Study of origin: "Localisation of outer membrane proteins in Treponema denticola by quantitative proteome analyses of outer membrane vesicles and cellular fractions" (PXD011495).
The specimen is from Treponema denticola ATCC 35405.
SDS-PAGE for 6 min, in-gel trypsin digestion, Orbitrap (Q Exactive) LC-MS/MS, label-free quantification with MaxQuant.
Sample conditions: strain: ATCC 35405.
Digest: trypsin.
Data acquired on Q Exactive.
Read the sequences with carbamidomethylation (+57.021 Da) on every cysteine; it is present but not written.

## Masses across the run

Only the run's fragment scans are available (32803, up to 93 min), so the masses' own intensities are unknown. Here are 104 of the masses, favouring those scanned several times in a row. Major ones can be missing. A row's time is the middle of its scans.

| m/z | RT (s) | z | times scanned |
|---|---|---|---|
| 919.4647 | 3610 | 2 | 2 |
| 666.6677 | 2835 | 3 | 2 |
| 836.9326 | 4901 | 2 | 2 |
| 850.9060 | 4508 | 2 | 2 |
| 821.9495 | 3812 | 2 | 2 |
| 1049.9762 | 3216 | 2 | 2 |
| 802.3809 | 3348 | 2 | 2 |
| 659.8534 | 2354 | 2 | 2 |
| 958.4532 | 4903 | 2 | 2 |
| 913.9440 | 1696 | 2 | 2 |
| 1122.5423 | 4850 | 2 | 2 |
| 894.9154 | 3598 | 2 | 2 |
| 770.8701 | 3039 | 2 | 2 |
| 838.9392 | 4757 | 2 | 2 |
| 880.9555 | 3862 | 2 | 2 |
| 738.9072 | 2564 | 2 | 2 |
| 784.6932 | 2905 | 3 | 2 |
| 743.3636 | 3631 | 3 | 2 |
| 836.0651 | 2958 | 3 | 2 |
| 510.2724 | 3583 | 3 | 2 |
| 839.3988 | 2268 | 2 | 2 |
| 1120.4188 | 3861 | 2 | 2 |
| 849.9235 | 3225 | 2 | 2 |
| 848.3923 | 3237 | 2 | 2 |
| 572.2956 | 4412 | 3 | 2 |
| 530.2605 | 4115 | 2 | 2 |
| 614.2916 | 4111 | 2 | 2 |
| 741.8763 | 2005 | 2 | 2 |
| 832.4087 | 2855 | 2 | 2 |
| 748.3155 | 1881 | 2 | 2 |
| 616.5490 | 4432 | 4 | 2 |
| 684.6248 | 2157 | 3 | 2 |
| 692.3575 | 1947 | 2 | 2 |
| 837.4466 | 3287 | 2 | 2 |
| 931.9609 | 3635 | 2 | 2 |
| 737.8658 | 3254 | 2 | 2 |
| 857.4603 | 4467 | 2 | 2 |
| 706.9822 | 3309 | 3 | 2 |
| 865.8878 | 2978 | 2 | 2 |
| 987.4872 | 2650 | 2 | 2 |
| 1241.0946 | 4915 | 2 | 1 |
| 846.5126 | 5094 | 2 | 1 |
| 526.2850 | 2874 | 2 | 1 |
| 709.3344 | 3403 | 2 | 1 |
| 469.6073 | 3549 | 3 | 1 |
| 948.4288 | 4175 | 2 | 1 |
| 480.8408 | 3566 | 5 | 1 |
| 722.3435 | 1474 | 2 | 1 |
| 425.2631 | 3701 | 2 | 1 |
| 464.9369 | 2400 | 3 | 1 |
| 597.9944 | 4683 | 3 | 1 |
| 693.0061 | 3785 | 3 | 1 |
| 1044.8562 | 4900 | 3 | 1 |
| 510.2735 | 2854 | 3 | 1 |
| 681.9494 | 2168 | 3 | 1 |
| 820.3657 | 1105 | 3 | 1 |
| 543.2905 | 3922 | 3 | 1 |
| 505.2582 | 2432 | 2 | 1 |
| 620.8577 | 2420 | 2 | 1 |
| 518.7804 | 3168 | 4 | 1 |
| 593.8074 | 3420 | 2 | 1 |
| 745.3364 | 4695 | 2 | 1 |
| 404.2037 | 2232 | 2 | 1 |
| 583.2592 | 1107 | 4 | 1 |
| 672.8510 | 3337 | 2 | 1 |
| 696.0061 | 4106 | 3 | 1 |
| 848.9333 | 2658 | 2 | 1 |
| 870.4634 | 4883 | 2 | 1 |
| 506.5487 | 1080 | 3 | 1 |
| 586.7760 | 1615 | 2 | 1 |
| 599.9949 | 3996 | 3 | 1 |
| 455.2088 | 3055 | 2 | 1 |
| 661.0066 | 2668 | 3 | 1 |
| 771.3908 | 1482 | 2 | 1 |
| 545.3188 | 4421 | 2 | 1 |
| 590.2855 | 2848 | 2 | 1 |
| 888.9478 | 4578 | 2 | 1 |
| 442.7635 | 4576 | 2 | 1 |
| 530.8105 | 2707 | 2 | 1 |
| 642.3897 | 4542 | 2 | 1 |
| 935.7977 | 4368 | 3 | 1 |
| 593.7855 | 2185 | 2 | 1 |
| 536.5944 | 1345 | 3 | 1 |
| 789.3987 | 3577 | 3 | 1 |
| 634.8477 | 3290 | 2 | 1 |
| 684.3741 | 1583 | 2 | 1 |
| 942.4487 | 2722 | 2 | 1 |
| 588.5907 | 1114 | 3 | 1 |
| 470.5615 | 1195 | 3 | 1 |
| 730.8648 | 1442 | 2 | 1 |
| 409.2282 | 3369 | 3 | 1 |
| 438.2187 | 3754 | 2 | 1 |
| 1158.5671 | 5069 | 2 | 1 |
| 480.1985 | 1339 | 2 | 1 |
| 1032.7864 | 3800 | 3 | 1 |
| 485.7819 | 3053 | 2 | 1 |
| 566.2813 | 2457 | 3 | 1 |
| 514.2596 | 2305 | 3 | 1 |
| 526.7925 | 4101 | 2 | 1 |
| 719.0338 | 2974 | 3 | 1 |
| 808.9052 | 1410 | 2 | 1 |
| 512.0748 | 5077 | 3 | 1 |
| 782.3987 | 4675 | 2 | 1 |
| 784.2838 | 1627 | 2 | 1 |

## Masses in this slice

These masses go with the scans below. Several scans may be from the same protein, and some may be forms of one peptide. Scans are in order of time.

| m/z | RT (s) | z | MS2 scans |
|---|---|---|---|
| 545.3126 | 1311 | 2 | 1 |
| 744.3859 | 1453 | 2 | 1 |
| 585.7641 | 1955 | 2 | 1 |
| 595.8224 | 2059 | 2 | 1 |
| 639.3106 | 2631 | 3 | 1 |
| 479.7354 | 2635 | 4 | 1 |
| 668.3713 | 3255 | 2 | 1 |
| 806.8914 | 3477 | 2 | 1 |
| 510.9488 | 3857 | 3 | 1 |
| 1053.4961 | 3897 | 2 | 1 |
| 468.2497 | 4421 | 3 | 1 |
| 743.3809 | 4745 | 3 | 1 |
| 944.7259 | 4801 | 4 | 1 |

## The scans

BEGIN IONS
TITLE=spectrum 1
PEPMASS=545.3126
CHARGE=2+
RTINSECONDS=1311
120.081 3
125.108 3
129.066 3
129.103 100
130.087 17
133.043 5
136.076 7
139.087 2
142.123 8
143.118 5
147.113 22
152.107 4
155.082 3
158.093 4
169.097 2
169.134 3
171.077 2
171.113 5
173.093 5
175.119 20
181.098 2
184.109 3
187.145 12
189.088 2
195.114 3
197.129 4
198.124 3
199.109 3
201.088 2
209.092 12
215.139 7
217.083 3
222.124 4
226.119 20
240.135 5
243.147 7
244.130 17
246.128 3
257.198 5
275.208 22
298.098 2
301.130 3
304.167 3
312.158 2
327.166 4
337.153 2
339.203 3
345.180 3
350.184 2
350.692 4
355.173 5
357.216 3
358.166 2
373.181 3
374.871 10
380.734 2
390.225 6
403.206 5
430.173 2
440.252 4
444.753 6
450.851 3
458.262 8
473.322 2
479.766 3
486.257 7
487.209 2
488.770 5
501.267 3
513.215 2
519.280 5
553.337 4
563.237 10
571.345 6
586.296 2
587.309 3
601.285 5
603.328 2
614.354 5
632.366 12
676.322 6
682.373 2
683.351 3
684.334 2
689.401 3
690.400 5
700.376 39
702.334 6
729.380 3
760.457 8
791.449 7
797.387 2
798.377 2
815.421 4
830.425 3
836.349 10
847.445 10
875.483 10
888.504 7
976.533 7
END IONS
Ion assignments: y1 = 147.113 | y2 = 275.208 | y4 = 519.280 | y5 = 632.366 | y6 = 760.457 | y6 2+ = 380.734 | y7 = 875.483 | y8 = 976.533 | y8 2+ = 488.770 | b2 = 215.139 | b4 = 458.262 | b5 = 571.345 | b7 = 815.421 | y1-H2O = 129.103 | y1-NH3 = 130.087 | y2-H2O = 257.198 | y4-H2O = 501.267 | y5-H2O = 614.354 | y8-H2O 2+ = 479.766 | b2-H2O = 197.129 | b3-H2O = 312.158 | b4-H2O = 440.252 | b5-H2O = 553.337 | b6-H2O = 682.373 | a2 = 187.145 | int TDK-H2O = 327.166 | int TDK = 345.180 | int DKL = 357.216 | int DKLE = 486.257
Sequence: LTDKLEDKK
Match confidence: confident
From: Lipoprotein (TDE_1940, Q73LC5)

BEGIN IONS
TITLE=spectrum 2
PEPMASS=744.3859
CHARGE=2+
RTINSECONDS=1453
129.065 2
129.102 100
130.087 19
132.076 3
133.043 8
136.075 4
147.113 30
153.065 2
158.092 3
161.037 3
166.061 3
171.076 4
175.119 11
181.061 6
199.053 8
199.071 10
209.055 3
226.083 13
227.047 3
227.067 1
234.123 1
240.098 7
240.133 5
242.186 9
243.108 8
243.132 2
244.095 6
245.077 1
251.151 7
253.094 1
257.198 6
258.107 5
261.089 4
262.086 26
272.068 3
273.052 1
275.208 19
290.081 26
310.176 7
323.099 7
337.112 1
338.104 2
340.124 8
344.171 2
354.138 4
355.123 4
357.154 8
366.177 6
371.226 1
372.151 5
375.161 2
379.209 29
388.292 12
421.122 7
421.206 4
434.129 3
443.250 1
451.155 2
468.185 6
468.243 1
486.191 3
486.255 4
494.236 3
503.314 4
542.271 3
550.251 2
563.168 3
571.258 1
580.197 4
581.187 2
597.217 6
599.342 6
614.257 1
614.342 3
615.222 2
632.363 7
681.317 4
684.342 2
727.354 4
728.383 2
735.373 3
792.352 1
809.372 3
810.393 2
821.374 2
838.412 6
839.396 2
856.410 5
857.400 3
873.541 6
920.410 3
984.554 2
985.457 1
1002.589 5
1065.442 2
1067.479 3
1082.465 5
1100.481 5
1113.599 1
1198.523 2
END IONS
Ion assignments: y1 = 147.113 | y2 = 275.208 | y3 = 388.292 | y4 = 503.314 | y5 = 632.363 | y7 = 873.541 | y8 = 1002.589 | b2 = 244.095 | b4 = 486.191 | b7 = 856.410 | b8 = 985.457 | b9 = 1100.481 | y1-H2O = 129.102 | y1-NH3 = 130.087 | y2-H2O = 257.198 | y5-H2O = 614.342 | y8-H2O = 984.554 | y9-NH3 = 1113.599 | b2-H2O = 226.083 | b2-NH3 = 227.067 | b3-H2O = 340.124 | b4-H2O = 468.185 | b5-H2O = 597.217 | b7-H2O = 838.412 | b7-NH3 = 839.396 | b9-H2O = 1082.465 | precursor-H2O 2+ = 735.373 | int NQE-H2O = 354.138 | int NNQ = 357.154 | int NQE = 372.151 | int KIED = 486.255
Sequence: ENNQEKIEDIKK
Match confidence: confident
From: Lipoprotein (TDE_1940, Q73LC5)

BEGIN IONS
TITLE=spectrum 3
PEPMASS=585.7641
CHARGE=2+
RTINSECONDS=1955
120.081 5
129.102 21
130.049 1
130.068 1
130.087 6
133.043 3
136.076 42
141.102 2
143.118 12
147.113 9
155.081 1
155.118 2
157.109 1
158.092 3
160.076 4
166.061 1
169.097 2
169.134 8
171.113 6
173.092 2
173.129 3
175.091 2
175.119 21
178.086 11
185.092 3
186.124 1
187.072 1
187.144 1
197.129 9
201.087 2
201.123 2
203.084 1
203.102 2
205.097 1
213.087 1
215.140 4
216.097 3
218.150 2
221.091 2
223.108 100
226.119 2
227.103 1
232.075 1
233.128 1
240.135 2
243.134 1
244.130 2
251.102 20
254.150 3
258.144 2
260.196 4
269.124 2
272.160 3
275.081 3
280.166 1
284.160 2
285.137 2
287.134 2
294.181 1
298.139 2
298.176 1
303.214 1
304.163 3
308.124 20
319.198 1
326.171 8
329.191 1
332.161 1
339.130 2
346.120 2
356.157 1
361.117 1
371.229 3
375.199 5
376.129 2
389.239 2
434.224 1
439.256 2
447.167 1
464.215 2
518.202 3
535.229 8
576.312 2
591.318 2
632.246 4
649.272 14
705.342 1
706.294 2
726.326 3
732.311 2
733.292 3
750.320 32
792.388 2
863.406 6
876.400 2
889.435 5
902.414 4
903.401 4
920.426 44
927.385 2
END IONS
Ion assignments: y1 = 175.119 | y2 = 304.163 | y3 = 375.199 | y4 = 535.229 | y5 = 649.272 | y6 = 750.320 | y7 = 863.406 | y8 = 920.426 | b2 = 251.102 | b3 = 308.124 | y1-H2O = 157.109 | y1-NH3 = 158.092 | y2-NH3 = 287.134 | y4-NH3 = 518.202 | y5-NH3 = 632.246 | y6-H2O = 732.311 | y6-NH3 = 733.292 | y8-H2O = 902.414 | y8-NH3 = 903.401 | a2 = 223.108 | int GL-CO = 143.118 | int GL = 171.113 | int AE-CO = 173.092 | int LT-CO = 187.144 | int LT-H2O = 197.129 | int AE = 201.087 | int LT = 215.140 | int TN = 216.097 | int YG = 221.091 | int CA = 232.075 | int GLT-H2O = 254.150 | int GLT = 272.160 | int NC = 275.081 | int NCA = 346.120 | int CAE = 361.117 | int TNC = 376.129 | int TNCA = 447.167 | Imm-C(cam) = 133.043 | Imm-Y = 136.076
Sequence: SYGLTNCAER
Match confidence: confident
From: Cytidine deaminase (cdd, Q73LD4)

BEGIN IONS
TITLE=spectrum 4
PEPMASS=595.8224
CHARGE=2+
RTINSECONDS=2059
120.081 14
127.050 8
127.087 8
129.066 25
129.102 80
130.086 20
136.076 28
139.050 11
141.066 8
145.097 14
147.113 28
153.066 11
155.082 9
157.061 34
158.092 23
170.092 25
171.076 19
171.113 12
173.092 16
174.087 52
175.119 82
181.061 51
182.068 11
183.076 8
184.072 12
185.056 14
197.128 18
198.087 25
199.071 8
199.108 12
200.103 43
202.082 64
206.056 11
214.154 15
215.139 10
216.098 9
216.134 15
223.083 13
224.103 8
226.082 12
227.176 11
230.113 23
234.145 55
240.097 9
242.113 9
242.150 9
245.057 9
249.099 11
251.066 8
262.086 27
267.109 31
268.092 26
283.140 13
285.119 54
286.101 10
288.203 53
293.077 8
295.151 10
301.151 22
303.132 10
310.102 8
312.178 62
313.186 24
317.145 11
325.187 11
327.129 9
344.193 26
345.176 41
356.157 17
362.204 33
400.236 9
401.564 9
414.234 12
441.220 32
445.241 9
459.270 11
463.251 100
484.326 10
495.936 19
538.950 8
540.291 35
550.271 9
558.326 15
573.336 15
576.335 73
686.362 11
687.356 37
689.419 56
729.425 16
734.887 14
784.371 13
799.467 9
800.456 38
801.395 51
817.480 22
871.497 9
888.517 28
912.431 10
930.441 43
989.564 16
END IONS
Ion assignments: y1 = 147.113 | y2 = 234.145 | y3 = 362.204 | y4 = 463.251 | y5 = 576.335 | y6 = 689.419 | y7 = 817.480 | y8 = 888.517 | y9 = 989.564 | b2 = 202.082 | b3 = 303.132 | y1-H2O = 129.102 | y1-NH3 = 130.086 | y2-H2O = 216.134 | y3-H2O = 344.193 | y3-NH3 = 345.176 | y4-H2O = 445.241 | y5-H2O = 558.326 | y7-H2O = 799.467 | y7-NH3 = 800.456 | y7-H2O 2+ = 400.236 | b2-H2O = 184.072 | b2-NH3 = 185.056 | b3-H2O = 285.119 | b3-NH3 = 286.101 | b4-H2O = 356.157 | a2 = 174.087 | int TAQ-H2O = 283.140 | int TAQ = 301.151 | int AQI = 313.186 | int TQS = 317.145 | int TAQI = 414.234
Sequence: NSTAQILTQSK
Match confidence: confident
From: Lipoprotein (TDE_1940, Q73LC5)

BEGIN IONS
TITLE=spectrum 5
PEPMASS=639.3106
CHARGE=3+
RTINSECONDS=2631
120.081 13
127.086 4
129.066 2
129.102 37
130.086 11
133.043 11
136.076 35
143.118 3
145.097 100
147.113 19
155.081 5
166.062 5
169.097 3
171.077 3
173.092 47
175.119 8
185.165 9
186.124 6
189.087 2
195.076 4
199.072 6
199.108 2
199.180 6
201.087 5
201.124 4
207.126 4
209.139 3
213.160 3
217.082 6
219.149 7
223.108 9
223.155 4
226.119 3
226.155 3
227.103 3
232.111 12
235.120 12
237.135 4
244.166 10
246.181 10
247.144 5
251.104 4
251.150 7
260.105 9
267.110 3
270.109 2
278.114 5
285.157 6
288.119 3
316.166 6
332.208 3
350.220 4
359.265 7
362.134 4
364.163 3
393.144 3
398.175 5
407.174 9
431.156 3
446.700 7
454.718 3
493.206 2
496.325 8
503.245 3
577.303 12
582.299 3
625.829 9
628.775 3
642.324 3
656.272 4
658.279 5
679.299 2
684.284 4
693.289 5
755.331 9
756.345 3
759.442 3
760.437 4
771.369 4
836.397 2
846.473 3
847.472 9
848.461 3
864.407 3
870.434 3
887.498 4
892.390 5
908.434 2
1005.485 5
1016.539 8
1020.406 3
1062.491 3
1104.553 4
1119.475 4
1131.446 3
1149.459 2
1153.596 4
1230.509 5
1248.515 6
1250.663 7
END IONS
Ion assignments: y1 = 147.113 | y2 = 246.181 | y3 = 359.265 | y4 = 496.325 | y7 = 887.498 | y8 = 1016.539 | y9 = 1153.596 | y9 2+ = 577.303 | y10 = 1250.663 | y10 2+ = 625.829 | b2 = 173.092 | y1-H2O = 129.102 | y1-NH3 = 130.086 | b2-H2O = 155.081 | a2 = 145.097 | int AES-H2O = 270.109 | int AES = 288.119 | int VHL = 350.220 | int PHE = 364.163 | int PHEE = 493.206 | int PHEEYV = 755.331 | Imm-Y = 136.076
Sequence: TAESYNPHEEYVHLVK
Match confidence: confident
From: Lipoprotein (TDE_1940, Q73LC5)

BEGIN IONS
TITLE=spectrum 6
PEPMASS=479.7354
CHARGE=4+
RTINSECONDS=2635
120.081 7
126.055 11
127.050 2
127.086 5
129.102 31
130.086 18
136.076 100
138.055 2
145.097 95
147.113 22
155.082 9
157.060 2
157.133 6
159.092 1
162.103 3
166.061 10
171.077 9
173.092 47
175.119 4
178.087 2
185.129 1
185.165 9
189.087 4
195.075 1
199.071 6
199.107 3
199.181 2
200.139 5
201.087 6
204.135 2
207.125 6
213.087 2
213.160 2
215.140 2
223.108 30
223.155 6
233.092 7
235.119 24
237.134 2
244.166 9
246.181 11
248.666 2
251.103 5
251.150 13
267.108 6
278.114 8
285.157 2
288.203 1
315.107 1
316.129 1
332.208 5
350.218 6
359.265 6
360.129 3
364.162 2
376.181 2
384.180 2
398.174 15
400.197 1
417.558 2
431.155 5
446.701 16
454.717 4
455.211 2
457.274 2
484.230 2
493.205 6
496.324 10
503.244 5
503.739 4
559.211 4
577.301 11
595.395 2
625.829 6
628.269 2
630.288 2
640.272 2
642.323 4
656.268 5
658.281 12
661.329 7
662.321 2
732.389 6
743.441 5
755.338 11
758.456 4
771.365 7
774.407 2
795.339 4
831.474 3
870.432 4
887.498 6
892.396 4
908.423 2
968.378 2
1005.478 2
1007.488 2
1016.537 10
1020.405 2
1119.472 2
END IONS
The same neutral mass as scan 5, in a different charge state and at about the same time. Shared peaks include that scan's y1, y2, y3, y4, y7, y8, y9 2+ and y10 2+.
Ion assignments: y1 = 147.113 | y2 = 246.181 | y3 = 359.265 | y4 = 496.324 | y4 2+ = 248.666 | y5 = 595.395 | y6 = 758.456 | y7 = 887.498 | y8 = 1016.537 | y9 2+ = 577.301 | y10 2+ = 625.829 | y10 3+ = 417.558 | b2 = 173.092 | y1-H2O = 129.102 | y1-NH3 = 130.086 | b2-H2O = 155.082 | a2 = 145.097 | int LV-CO = 185.165 | int AE = 201.087 | int PH-CO = 207.125 | int LV = 213.160 | int SY-CO = 223.108 | int HL-CO = 223.155 | int SY-H2O = 233.092 | int PH = 235.119 | int VH = 237.134 | int SY = 251.103 | int HL = 251.150 | int HE = 267.108 | int YN = 278.114 | int VHL = 350.218 | int PHE = 364.162 | int YVH = 400.197 | int PHEE = 493.205 | int HEEY = 559.211 | int PHEEY = 656.268 | int PHEEYV = 755.338 | Imm-Y = 136.076
Sequence: TAESYNPHEEYVHLVK
Match confidence: confident
From: Lipoprotein (TDE_1940, Q73LC5)

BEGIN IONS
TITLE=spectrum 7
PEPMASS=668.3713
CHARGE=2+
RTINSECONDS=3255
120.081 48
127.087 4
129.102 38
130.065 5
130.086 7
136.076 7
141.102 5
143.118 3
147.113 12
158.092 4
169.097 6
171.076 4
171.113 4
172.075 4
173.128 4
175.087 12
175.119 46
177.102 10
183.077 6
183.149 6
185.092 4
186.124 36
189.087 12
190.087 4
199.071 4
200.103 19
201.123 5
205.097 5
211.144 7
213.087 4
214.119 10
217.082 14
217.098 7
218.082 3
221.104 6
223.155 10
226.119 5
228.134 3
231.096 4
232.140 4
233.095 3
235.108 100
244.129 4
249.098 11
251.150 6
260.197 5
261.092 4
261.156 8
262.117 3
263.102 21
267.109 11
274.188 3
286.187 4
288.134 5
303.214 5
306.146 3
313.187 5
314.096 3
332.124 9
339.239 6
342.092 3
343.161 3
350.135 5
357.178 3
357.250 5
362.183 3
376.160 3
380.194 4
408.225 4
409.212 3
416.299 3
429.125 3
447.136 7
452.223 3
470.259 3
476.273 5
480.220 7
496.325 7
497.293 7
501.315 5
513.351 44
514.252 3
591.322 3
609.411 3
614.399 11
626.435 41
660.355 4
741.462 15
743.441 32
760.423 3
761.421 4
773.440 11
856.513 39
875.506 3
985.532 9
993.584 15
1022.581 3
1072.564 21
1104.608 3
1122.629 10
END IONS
Ion assignments: y1 = 175.119 | y2 = 274.188 | y4 = 501.315 | y5 = 614.399 | y6 = 743.441 | y8 = 993.584 | y8 2+ = 497.293 | y9 = 1122.629 | b2 = 214.119 | b3 = 343.161 | b4 = 480.220 | y1-NH3 = 158.092 | y9-H2O = 1104.608 | b7-H2O 2+ = 409.212 | a2 = 186.124 | a4 = 452.223 | int EIN = 357.178 | int EHI-H2O = 362.183 | int EHI = 380.194 | int IEIN = 470.259
Sequence: NVEHIEINIVR
Match confidence: confident
From: Lipoprotein (TDE_1940, Q73LC5)

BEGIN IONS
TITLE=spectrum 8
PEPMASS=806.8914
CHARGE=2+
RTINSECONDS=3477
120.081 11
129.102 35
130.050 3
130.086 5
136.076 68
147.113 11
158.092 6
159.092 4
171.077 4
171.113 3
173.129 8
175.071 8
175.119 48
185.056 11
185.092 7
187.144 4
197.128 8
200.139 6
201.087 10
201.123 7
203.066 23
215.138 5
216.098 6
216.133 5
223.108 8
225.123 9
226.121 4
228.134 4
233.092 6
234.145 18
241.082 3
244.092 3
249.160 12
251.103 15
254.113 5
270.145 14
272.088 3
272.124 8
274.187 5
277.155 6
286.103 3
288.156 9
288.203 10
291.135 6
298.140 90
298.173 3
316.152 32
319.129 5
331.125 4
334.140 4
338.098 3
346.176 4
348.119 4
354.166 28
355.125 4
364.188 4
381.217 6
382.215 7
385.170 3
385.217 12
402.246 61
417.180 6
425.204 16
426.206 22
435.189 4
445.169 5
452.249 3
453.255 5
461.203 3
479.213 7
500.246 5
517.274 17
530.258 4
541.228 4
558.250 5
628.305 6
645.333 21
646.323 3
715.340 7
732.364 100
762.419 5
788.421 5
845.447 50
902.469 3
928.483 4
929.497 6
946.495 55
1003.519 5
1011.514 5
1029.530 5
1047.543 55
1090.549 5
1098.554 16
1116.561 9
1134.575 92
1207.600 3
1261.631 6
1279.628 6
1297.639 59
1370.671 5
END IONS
Ion assignments: y1 = 175.119 | y2 = 288.203 | y3 = 402.246 | y4 = 517.274 | y5 = 645.333 | y6 = 732.364 | y7 = 845.447 | y8 = 946.495 | y9 = 1047.543 | y10 = 1134.575 | y11 = 1297.639 | b2 = 203.066 | b3 = 316.152 | b4 = 479.213 | y1-NH3 = 158.092 | y3-NH3 = 385.217 | y4-NH3 = 500.246 | y5-NH3 = 628.305 | y6-NH3 = 715.340 | y8-H2O = 928.483 | y9-H2O = 1029.530 | y10-H2O = 1116.561 | y11-H2O = 1279.628 | b2-H2O = 185.056 | b3-H2O = 298.140 | b4-H2O = 461.203 | a2 = 175.071 | a3 = 288.156 | int SI-CO = 173.129 | int TL-CO = 187.144 | int TL-H2O = 197.128 | int NI-CO = 200.139 | int SI = 201.123 | int TL = 215.138 | int SQ = 216.098 | int YS-CO = 223.108 | int NI = 228.134 | int YS-H2O = 233.092 | int QD = 244.092 | int IY-CO = 249.160 | int YS = 251.103 | int IY = 277.155 | int SQD = 331.125 | int SIY-H2O = 346.176 | int SIY = 364.188 | int SQDN = 445.169 | Imm-Y = 136.076
Sequence: DSIYSTTLSQDNIR
Match confidence: confident
From: Lipoprotein (TDE_1940, Q73LC5)

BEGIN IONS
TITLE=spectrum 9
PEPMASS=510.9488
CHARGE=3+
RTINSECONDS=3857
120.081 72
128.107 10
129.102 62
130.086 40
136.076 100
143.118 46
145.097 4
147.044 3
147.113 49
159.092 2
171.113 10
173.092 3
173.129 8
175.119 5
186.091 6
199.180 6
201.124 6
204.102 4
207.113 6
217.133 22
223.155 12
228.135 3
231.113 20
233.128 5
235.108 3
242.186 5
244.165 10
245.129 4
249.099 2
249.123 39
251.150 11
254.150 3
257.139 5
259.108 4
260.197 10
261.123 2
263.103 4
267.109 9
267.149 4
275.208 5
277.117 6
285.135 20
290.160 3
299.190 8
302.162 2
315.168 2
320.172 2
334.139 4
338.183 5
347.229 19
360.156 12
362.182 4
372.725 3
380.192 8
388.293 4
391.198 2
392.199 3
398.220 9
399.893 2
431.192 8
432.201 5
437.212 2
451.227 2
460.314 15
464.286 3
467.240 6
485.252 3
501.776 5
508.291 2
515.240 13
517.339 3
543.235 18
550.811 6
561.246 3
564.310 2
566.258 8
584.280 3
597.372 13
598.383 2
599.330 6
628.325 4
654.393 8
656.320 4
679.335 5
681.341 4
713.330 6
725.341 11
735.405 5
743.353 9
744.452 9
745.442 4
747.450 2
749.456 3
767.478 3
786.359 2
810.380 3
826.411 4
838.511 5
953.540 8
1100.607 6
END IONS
Ion assignments: y1 = 147.113 | y2 = 275.208 | y3 = 388.293 | y4 = 517.339 | y5 = 654.393 | y6 = 767.478 | y7 = 838.511 | y8 = 953.540 | y9 = 1100.607 | y9 2+ = 550.811 | y10 2+ = 599.330 | y10 3+ = 399.893 | b2 = 171.113 | y1-H2O = 129.102 | y1-NH3 = 130.086 | y6-H2O = 749.456 | a2 = 143.118 | int FDA = 334.139 | int PFD = 360.156 | int LHE-H2O = 362.182 | int LHE = 380.192 | int PFDA = 431.192 | int DALH = 437.212 | int ALHE = 451.227 | int HELK = 508.291 | Imm-F = 120.081 | Imm-Y = 136.076
Sequence: GIYPFDALHELKK
Match confidence: confident
From: Cytidine deaminase (cdd, Q73LD4)

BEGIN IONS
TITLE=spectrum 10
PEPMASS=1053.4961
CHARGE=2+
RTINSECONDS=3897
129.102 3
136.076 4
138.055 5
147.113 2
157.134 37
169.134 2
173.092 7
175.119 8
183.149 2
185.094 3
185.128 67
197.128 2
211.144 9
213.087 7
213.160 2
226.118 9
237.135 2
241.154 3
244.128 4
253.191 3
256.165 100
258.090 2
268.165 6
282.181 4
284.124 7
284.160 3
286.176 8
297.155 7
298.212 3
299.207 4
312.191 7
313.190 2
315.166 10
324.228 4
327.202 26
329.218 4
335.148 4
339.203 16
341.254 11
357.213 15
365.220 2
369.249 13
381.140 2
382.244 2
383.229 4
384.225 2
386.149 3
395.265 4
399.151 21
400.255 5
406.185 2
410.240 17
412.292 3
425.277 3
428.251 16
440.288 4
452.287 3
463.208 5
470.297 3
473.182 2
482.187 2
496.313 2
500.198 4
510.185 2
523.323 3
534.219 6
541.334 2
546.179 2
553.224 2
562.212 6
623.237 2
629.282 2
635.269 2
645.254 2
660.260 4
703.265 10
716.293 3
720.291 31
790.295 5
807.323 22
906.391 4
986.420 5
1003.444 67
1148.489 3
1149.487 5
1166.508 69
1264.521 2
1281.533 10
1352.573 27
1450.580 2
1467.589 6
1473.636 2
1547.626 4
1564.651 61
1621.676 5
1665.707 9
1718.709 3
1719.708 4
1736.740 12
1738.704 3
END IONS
Ion assignments: y1 = 175.119 | y2 = 335.148 | y3 = 406.185 | y4 = 463.208 | y5 = 623.237 | y6 = 720.291 | y7 = 807.323 | y8 = 906.391 | y9 = 1003.444 | y10 = 1166.508 | y11 = 1281.533 | y12 = 1352.573 | y13 = 1467.589 | y14 = 1564.651 | y15 = 1665.707 | y16 = 1736.740 | b2 = 185.128 | b3 = 256.165 | b4 = 369.249 | b5 = 440.288 | b6 = 541.334 | y6-NH3 = 703.265 | y7-NH3 = 790.295 | y9-NH3 = 986.420 | y10-H2O = 1148.489 | y10-NH3 = 1149.487 | y13-NH3 = 1450.580 | y14-NH3 = 1547.626 | y16-NH3 = 1719.708 | b6-H2O = 523.323 | a2 = 157.134 | a4 = 341.254 | a5 = 412.292 | int PV-CO = 169.134 | int AT = 173.092 | int SP = 185.094 | int PV = 197.128 | int PD = 213.087 | int PC = 258.090 | int IAT-H2O = 268.165 | int PDA = 284.124 | int PVS = 284.160 | int IAT = 286.176 | int IAI = 298.212 | int AIAT = 357.213 | int IATP = 383.229 | int PCGA = 386.149 | int PDAD = 399.151 | int PCGAC = 546.179 | int PDADY = 562.212 | Imm-Y = 136.076
Sequence: AIAIATPDADYPVSPCGACR as its M+1 isotope
Match confidence: confident
From: Cytidine deaminase (cdd, Q73LD4)

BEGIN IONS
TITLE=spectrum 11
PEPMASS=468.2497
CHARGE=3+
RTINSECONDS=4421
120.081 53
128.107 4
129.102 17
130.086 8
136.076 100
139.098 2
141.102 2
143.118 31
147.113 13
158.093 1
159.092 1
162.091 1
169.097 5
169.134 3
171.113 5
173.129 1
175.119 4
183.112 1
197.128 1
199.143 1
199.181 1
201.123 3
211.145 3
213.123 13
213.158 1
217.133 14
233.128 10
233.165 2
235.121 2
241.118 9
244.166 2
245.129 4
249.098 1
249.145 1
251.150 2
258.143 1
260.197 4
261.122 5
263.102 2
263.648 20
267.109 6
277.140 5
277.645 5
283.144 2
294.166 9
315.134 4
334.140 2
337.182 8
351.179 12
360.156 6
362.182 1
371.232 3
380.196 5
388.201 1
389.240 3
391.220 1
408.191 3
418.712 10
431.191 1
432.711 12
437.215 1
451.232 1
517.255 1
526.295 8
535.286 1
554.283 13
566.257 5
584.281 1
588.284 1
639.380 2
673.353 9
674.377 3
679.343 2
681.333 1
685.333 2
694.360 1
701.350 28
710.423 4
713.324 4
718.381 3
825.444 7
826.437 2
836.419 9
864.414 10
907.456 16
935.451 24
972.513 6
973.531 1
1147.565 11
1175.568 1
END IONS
Against scan 9, the neutral mass is about 128.10 Da lighter. Shared peaks include scan 9's b2 and y1. Moved by the same mass: that scan's y3 to 260.197 (y2 here), y4 to 389.240 (y3 here), y5 to 526.295 (y4 here), y6 to 639.380 (y5 here), y7 to 710.423 (y6 here).
Ion assignments: y1 = 147.113 | y2 = 260.197 | y3 = 389.240 | y4 = 526.295 | y5 = 639.380 | y6 = 710.423 | y7 = 825.444 | y8 = 972.513 | y9 2+ = 535.286 | y11 2+ = 673.353 | b2 = 171.113 | y1-H2O = 129.102 | y1-NH3 = 130.086 | y3-H2O = 371.232 | a2 = 143.118 | int PF-CO = 217.133 | int YP-CO = 233.128 | int PF = 245.129 | int HE-H2O = 249.098 | int LH = 251.150 | int YP = 261.122 | int FD = 263.102 | int HE = 267.109 | int FDA = 334.140 | int PFD = 360.156 | int YPF = 408.191 | int PFDA = 431.191 | int DALH = 437.215 | int ALHE = 451.232 | int PFDALH = 681.333 | Imm-F = 120.081 | Imm-Y = 136.076
Sequence: GIYPFDALHELK
Match confidence: confident
From: Cytidine deaminase (cdd, Q73LD4)

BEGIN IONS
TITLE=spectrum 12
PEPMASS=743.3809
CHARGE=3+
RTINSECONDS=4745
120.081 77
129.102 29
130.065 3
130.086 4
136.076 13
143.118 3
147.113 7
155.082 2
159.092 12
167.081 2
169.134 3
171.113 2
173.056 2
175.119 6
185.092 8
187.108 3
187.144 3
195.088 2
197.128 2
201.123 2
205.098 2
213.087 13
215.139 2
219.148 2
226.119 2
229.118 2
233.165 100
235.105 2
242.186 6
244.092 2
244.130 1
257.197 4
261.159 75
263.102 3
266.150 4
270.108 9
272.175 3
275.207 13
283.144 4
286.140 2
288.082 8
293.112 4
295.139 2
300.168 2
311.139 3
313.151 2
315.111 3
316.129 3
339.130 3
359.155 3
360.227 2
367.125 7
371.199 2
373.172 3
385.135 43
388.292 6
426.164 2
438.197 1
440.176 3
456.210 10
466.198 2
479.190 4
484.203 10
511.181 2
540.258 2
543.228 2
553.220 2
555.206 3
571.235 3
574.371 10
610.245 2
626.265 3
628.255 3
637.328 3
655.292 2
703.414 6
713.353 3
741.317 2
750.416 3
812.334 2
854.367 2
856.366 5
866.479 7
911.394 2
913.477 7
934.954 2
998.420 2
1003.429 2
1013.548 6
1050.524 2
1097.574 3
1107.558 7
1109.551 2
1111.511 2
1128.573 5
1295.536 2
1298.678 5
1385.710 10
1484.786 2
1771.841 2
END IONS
Ion assignments: y1 = 147.113 | y2 = 275.207 | y3 = 388.292 | y4 = 574.371 | y5 = 703.414 | y6 = 866.479 | y7 = 1013.548 | y8 = 1128.573 | y10 = 1298.678 | y11 = 1385.710 | y12 = 1484.786 | y15 = 1771.841 | y16 2+ = 934.954 | b2 = 261.159 | b3 = 360.227 | y1-H2O = 129.102 | y1-NH3 = 130.086 | y2-H2O = 257.197 | a2 = 233.165 | int GL-CO = 143.118 | int VP-CO = 169.134 | int GL = 171.113 | int DG = 173.056 | int PD-CO = 185.092 | int VS = 187.108 | int VP = 197.128 | int LD-CO = 201.123 | int PD = 213.087 | int VSG-H2O = 226.119 | int LD = 229.118 | int LK = 242.186 | int VSG = 244.130 | int DF = 263.102 | int PDG = 270.108 | int WL-CO = 272.175 | int FY-CO = 283.144 | int GLD = 286.140 | int DGD = 288.082 | int YE = 293.112 | int WL = 300.168 | int FY = 311.139 | int EW = 316.129 | int GDVS = 359.155 | int SGLD = 373.172 | int PDGD = 385.135 | int DFY = 426.164 | int YEW = 479.190 | int PDGDV = 484.203 | int DFYE = 555.206 | int PDGDVS = 571.235 | int FYEW = 626.265 | Imm-F = 120.081 | Imm-Y = 136.076 | Imm-W = 159.092
Sequence: LFVPDGDVSGLDFYEWLKK
Match confidence: confident
From: Lipoprotein (TDE_1940, Q73LC5)

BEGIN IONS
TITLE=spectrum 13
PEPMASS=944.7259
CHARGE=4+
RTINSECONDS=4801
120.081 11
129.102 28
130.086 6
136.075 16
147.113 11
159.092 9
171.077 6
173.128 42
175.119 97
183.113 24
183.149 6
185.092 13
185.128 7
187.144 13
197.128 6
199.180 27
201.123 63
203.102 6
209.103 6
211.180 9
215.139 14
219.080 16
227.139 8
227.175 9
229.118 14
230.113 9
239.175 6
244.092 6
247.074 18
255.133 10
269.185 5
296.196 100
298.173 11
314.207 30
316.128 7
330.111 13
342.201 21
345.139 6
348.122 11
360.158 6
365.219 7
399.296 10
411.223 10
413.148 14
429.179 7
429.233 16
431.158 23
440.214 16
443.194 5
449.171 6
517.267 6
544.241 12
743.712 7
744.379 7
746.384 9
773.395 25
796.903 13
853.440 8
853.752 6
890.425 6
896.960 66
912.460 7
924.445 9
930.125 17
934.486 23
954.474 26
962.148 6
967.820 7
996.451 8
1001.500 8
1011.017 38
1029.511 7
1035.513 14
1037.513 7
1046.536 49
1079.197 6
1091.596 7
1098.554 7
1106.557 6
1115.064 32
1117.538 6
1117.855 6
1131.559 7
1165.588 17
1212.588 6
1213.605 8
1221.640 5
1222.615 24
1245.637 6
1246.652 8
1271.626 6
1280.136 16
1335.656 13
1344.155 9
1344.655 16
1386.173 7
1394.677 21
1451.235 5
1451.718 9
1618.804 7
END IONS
Ion assignments: y1 = 175.119 | y7 = 773.395 | y13 2+ = 746.384 | y14 2+ = 796.903 | y15 2+ = 853.440 | y16 2+ = 896.960 | y17 2+ = 954.474 | y18 2+ = 1011.017 | y19 2+ = 1046.536 | y20 2+ = 1115.064 | y20 3+ = 743.712 | y21 2+ = 1165.588 | y22 2+ = 1222.615 | y23 2+ = 1280.136 | y23 3+ = 853.752 | y24 2+ = 1344.155 | y25 2+ = 1394.677 | y25 3+ = 930.125 | y26 3+ = 967.820 | y27 3+ = 1001.500 | b2 = 201.123 | b3 = 314.207 | y9-NH3 = 1098.554 | y20-NH3 2+ = 1106.557 | y25-NH3 2+ = 1386.173 | b2-H2O = 183.113 | b3-H2O = 296.196 | a2 = 173.128 | int TT-H2O = 185.092 | int AL = 185.128 | int TL-CO = 187.144 | int TL-H2O = 197.128 | int LI-CO = 199.180 | int TT = 203.102 | int HA = 209.103 | int TL = 215.139 | int DM-CO = 219.080 | int LI = 227.175 | int ID = 229.118 | int TQ = 230.113 | int QD = 244.092 | int DM = 247.074 | int DMT-H2O = 330.111 | int LID = 342.201 | int TQD = 345.139 | int DMT = 348.122 | int IDM = 360.158 | int SLID = 429.233 | int DMTT = 449.171 | Imm-F = 120.081 | Imm-W = 159.092 | y24 2+ isotope = 1344.655
Sequence: ISLIDMTTLTQDNTHALDSITGTAFWRPAMLADR
Match confidence: confident
From: Lipoprotein (TDE_1940, Q73LC5)

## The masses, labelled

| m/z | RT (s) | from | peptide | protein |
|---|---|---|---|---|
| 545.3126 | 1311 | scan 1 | LTDKLEDKK | Lipoprotein (Q73LC5) |
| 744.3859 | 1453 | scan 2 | ENNQEKIEDIKK | Lipoprotein (Q73LC5) |
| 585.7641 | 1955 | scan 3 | SYGLTNCAER | cdd |
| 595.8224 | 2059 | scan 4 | NSTAQILTQSK | Lipoprotein (Q73LC5) |
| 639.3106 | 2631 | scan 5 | TAESYNPHEEYVHLVK | Lipoprotein (Q73LC5) |
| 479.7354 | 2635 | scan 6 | TAESYNPHEEYVHLVK | Lipoprotein (Q73LC5) |
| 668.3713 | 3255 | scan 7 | NVEHIEINIVR | Lipoprotein (Q73LC5) |
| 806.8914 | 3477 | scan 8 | DSIYSTTLSQDNIR | Lipoprotein (Q73LC5) |
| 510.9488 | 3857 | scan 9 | GIYPFDALHELKK | cdd |
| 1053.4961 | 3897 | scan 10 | AIAIATPDADYPVSPCGACR as its M+1 isotope | cdd |
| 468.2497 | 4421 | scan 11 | GIYPFDALHELK | cdd |
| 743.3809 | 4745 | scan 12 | LFVPDGDVSGLDFYEWLKK | Lipoprotein (Q73LC5) |
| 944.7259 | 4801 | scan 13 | ISLIDMTTLTQDNTHALDSITGTAFWRPAMLADR | Lipoprotein (Q73LC5) |

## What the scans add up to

- Scans 1, 2, 4, 5, 6, 7, 8, 12 and 13: 8 peptides of Lipoprotein (TDE_1940, Q73LC5). These scans cover residues 25-49, 53-64, 106-121, 124-132, 203-247 and 331-349 of its 354 residues.
- Scans 3, 9, 10 and 11: 4 peptides of Cytidine deaminase (cdd, Q73LD4). These scans cover residues 51-60, 76-95 and 124-136 of its 136 residues.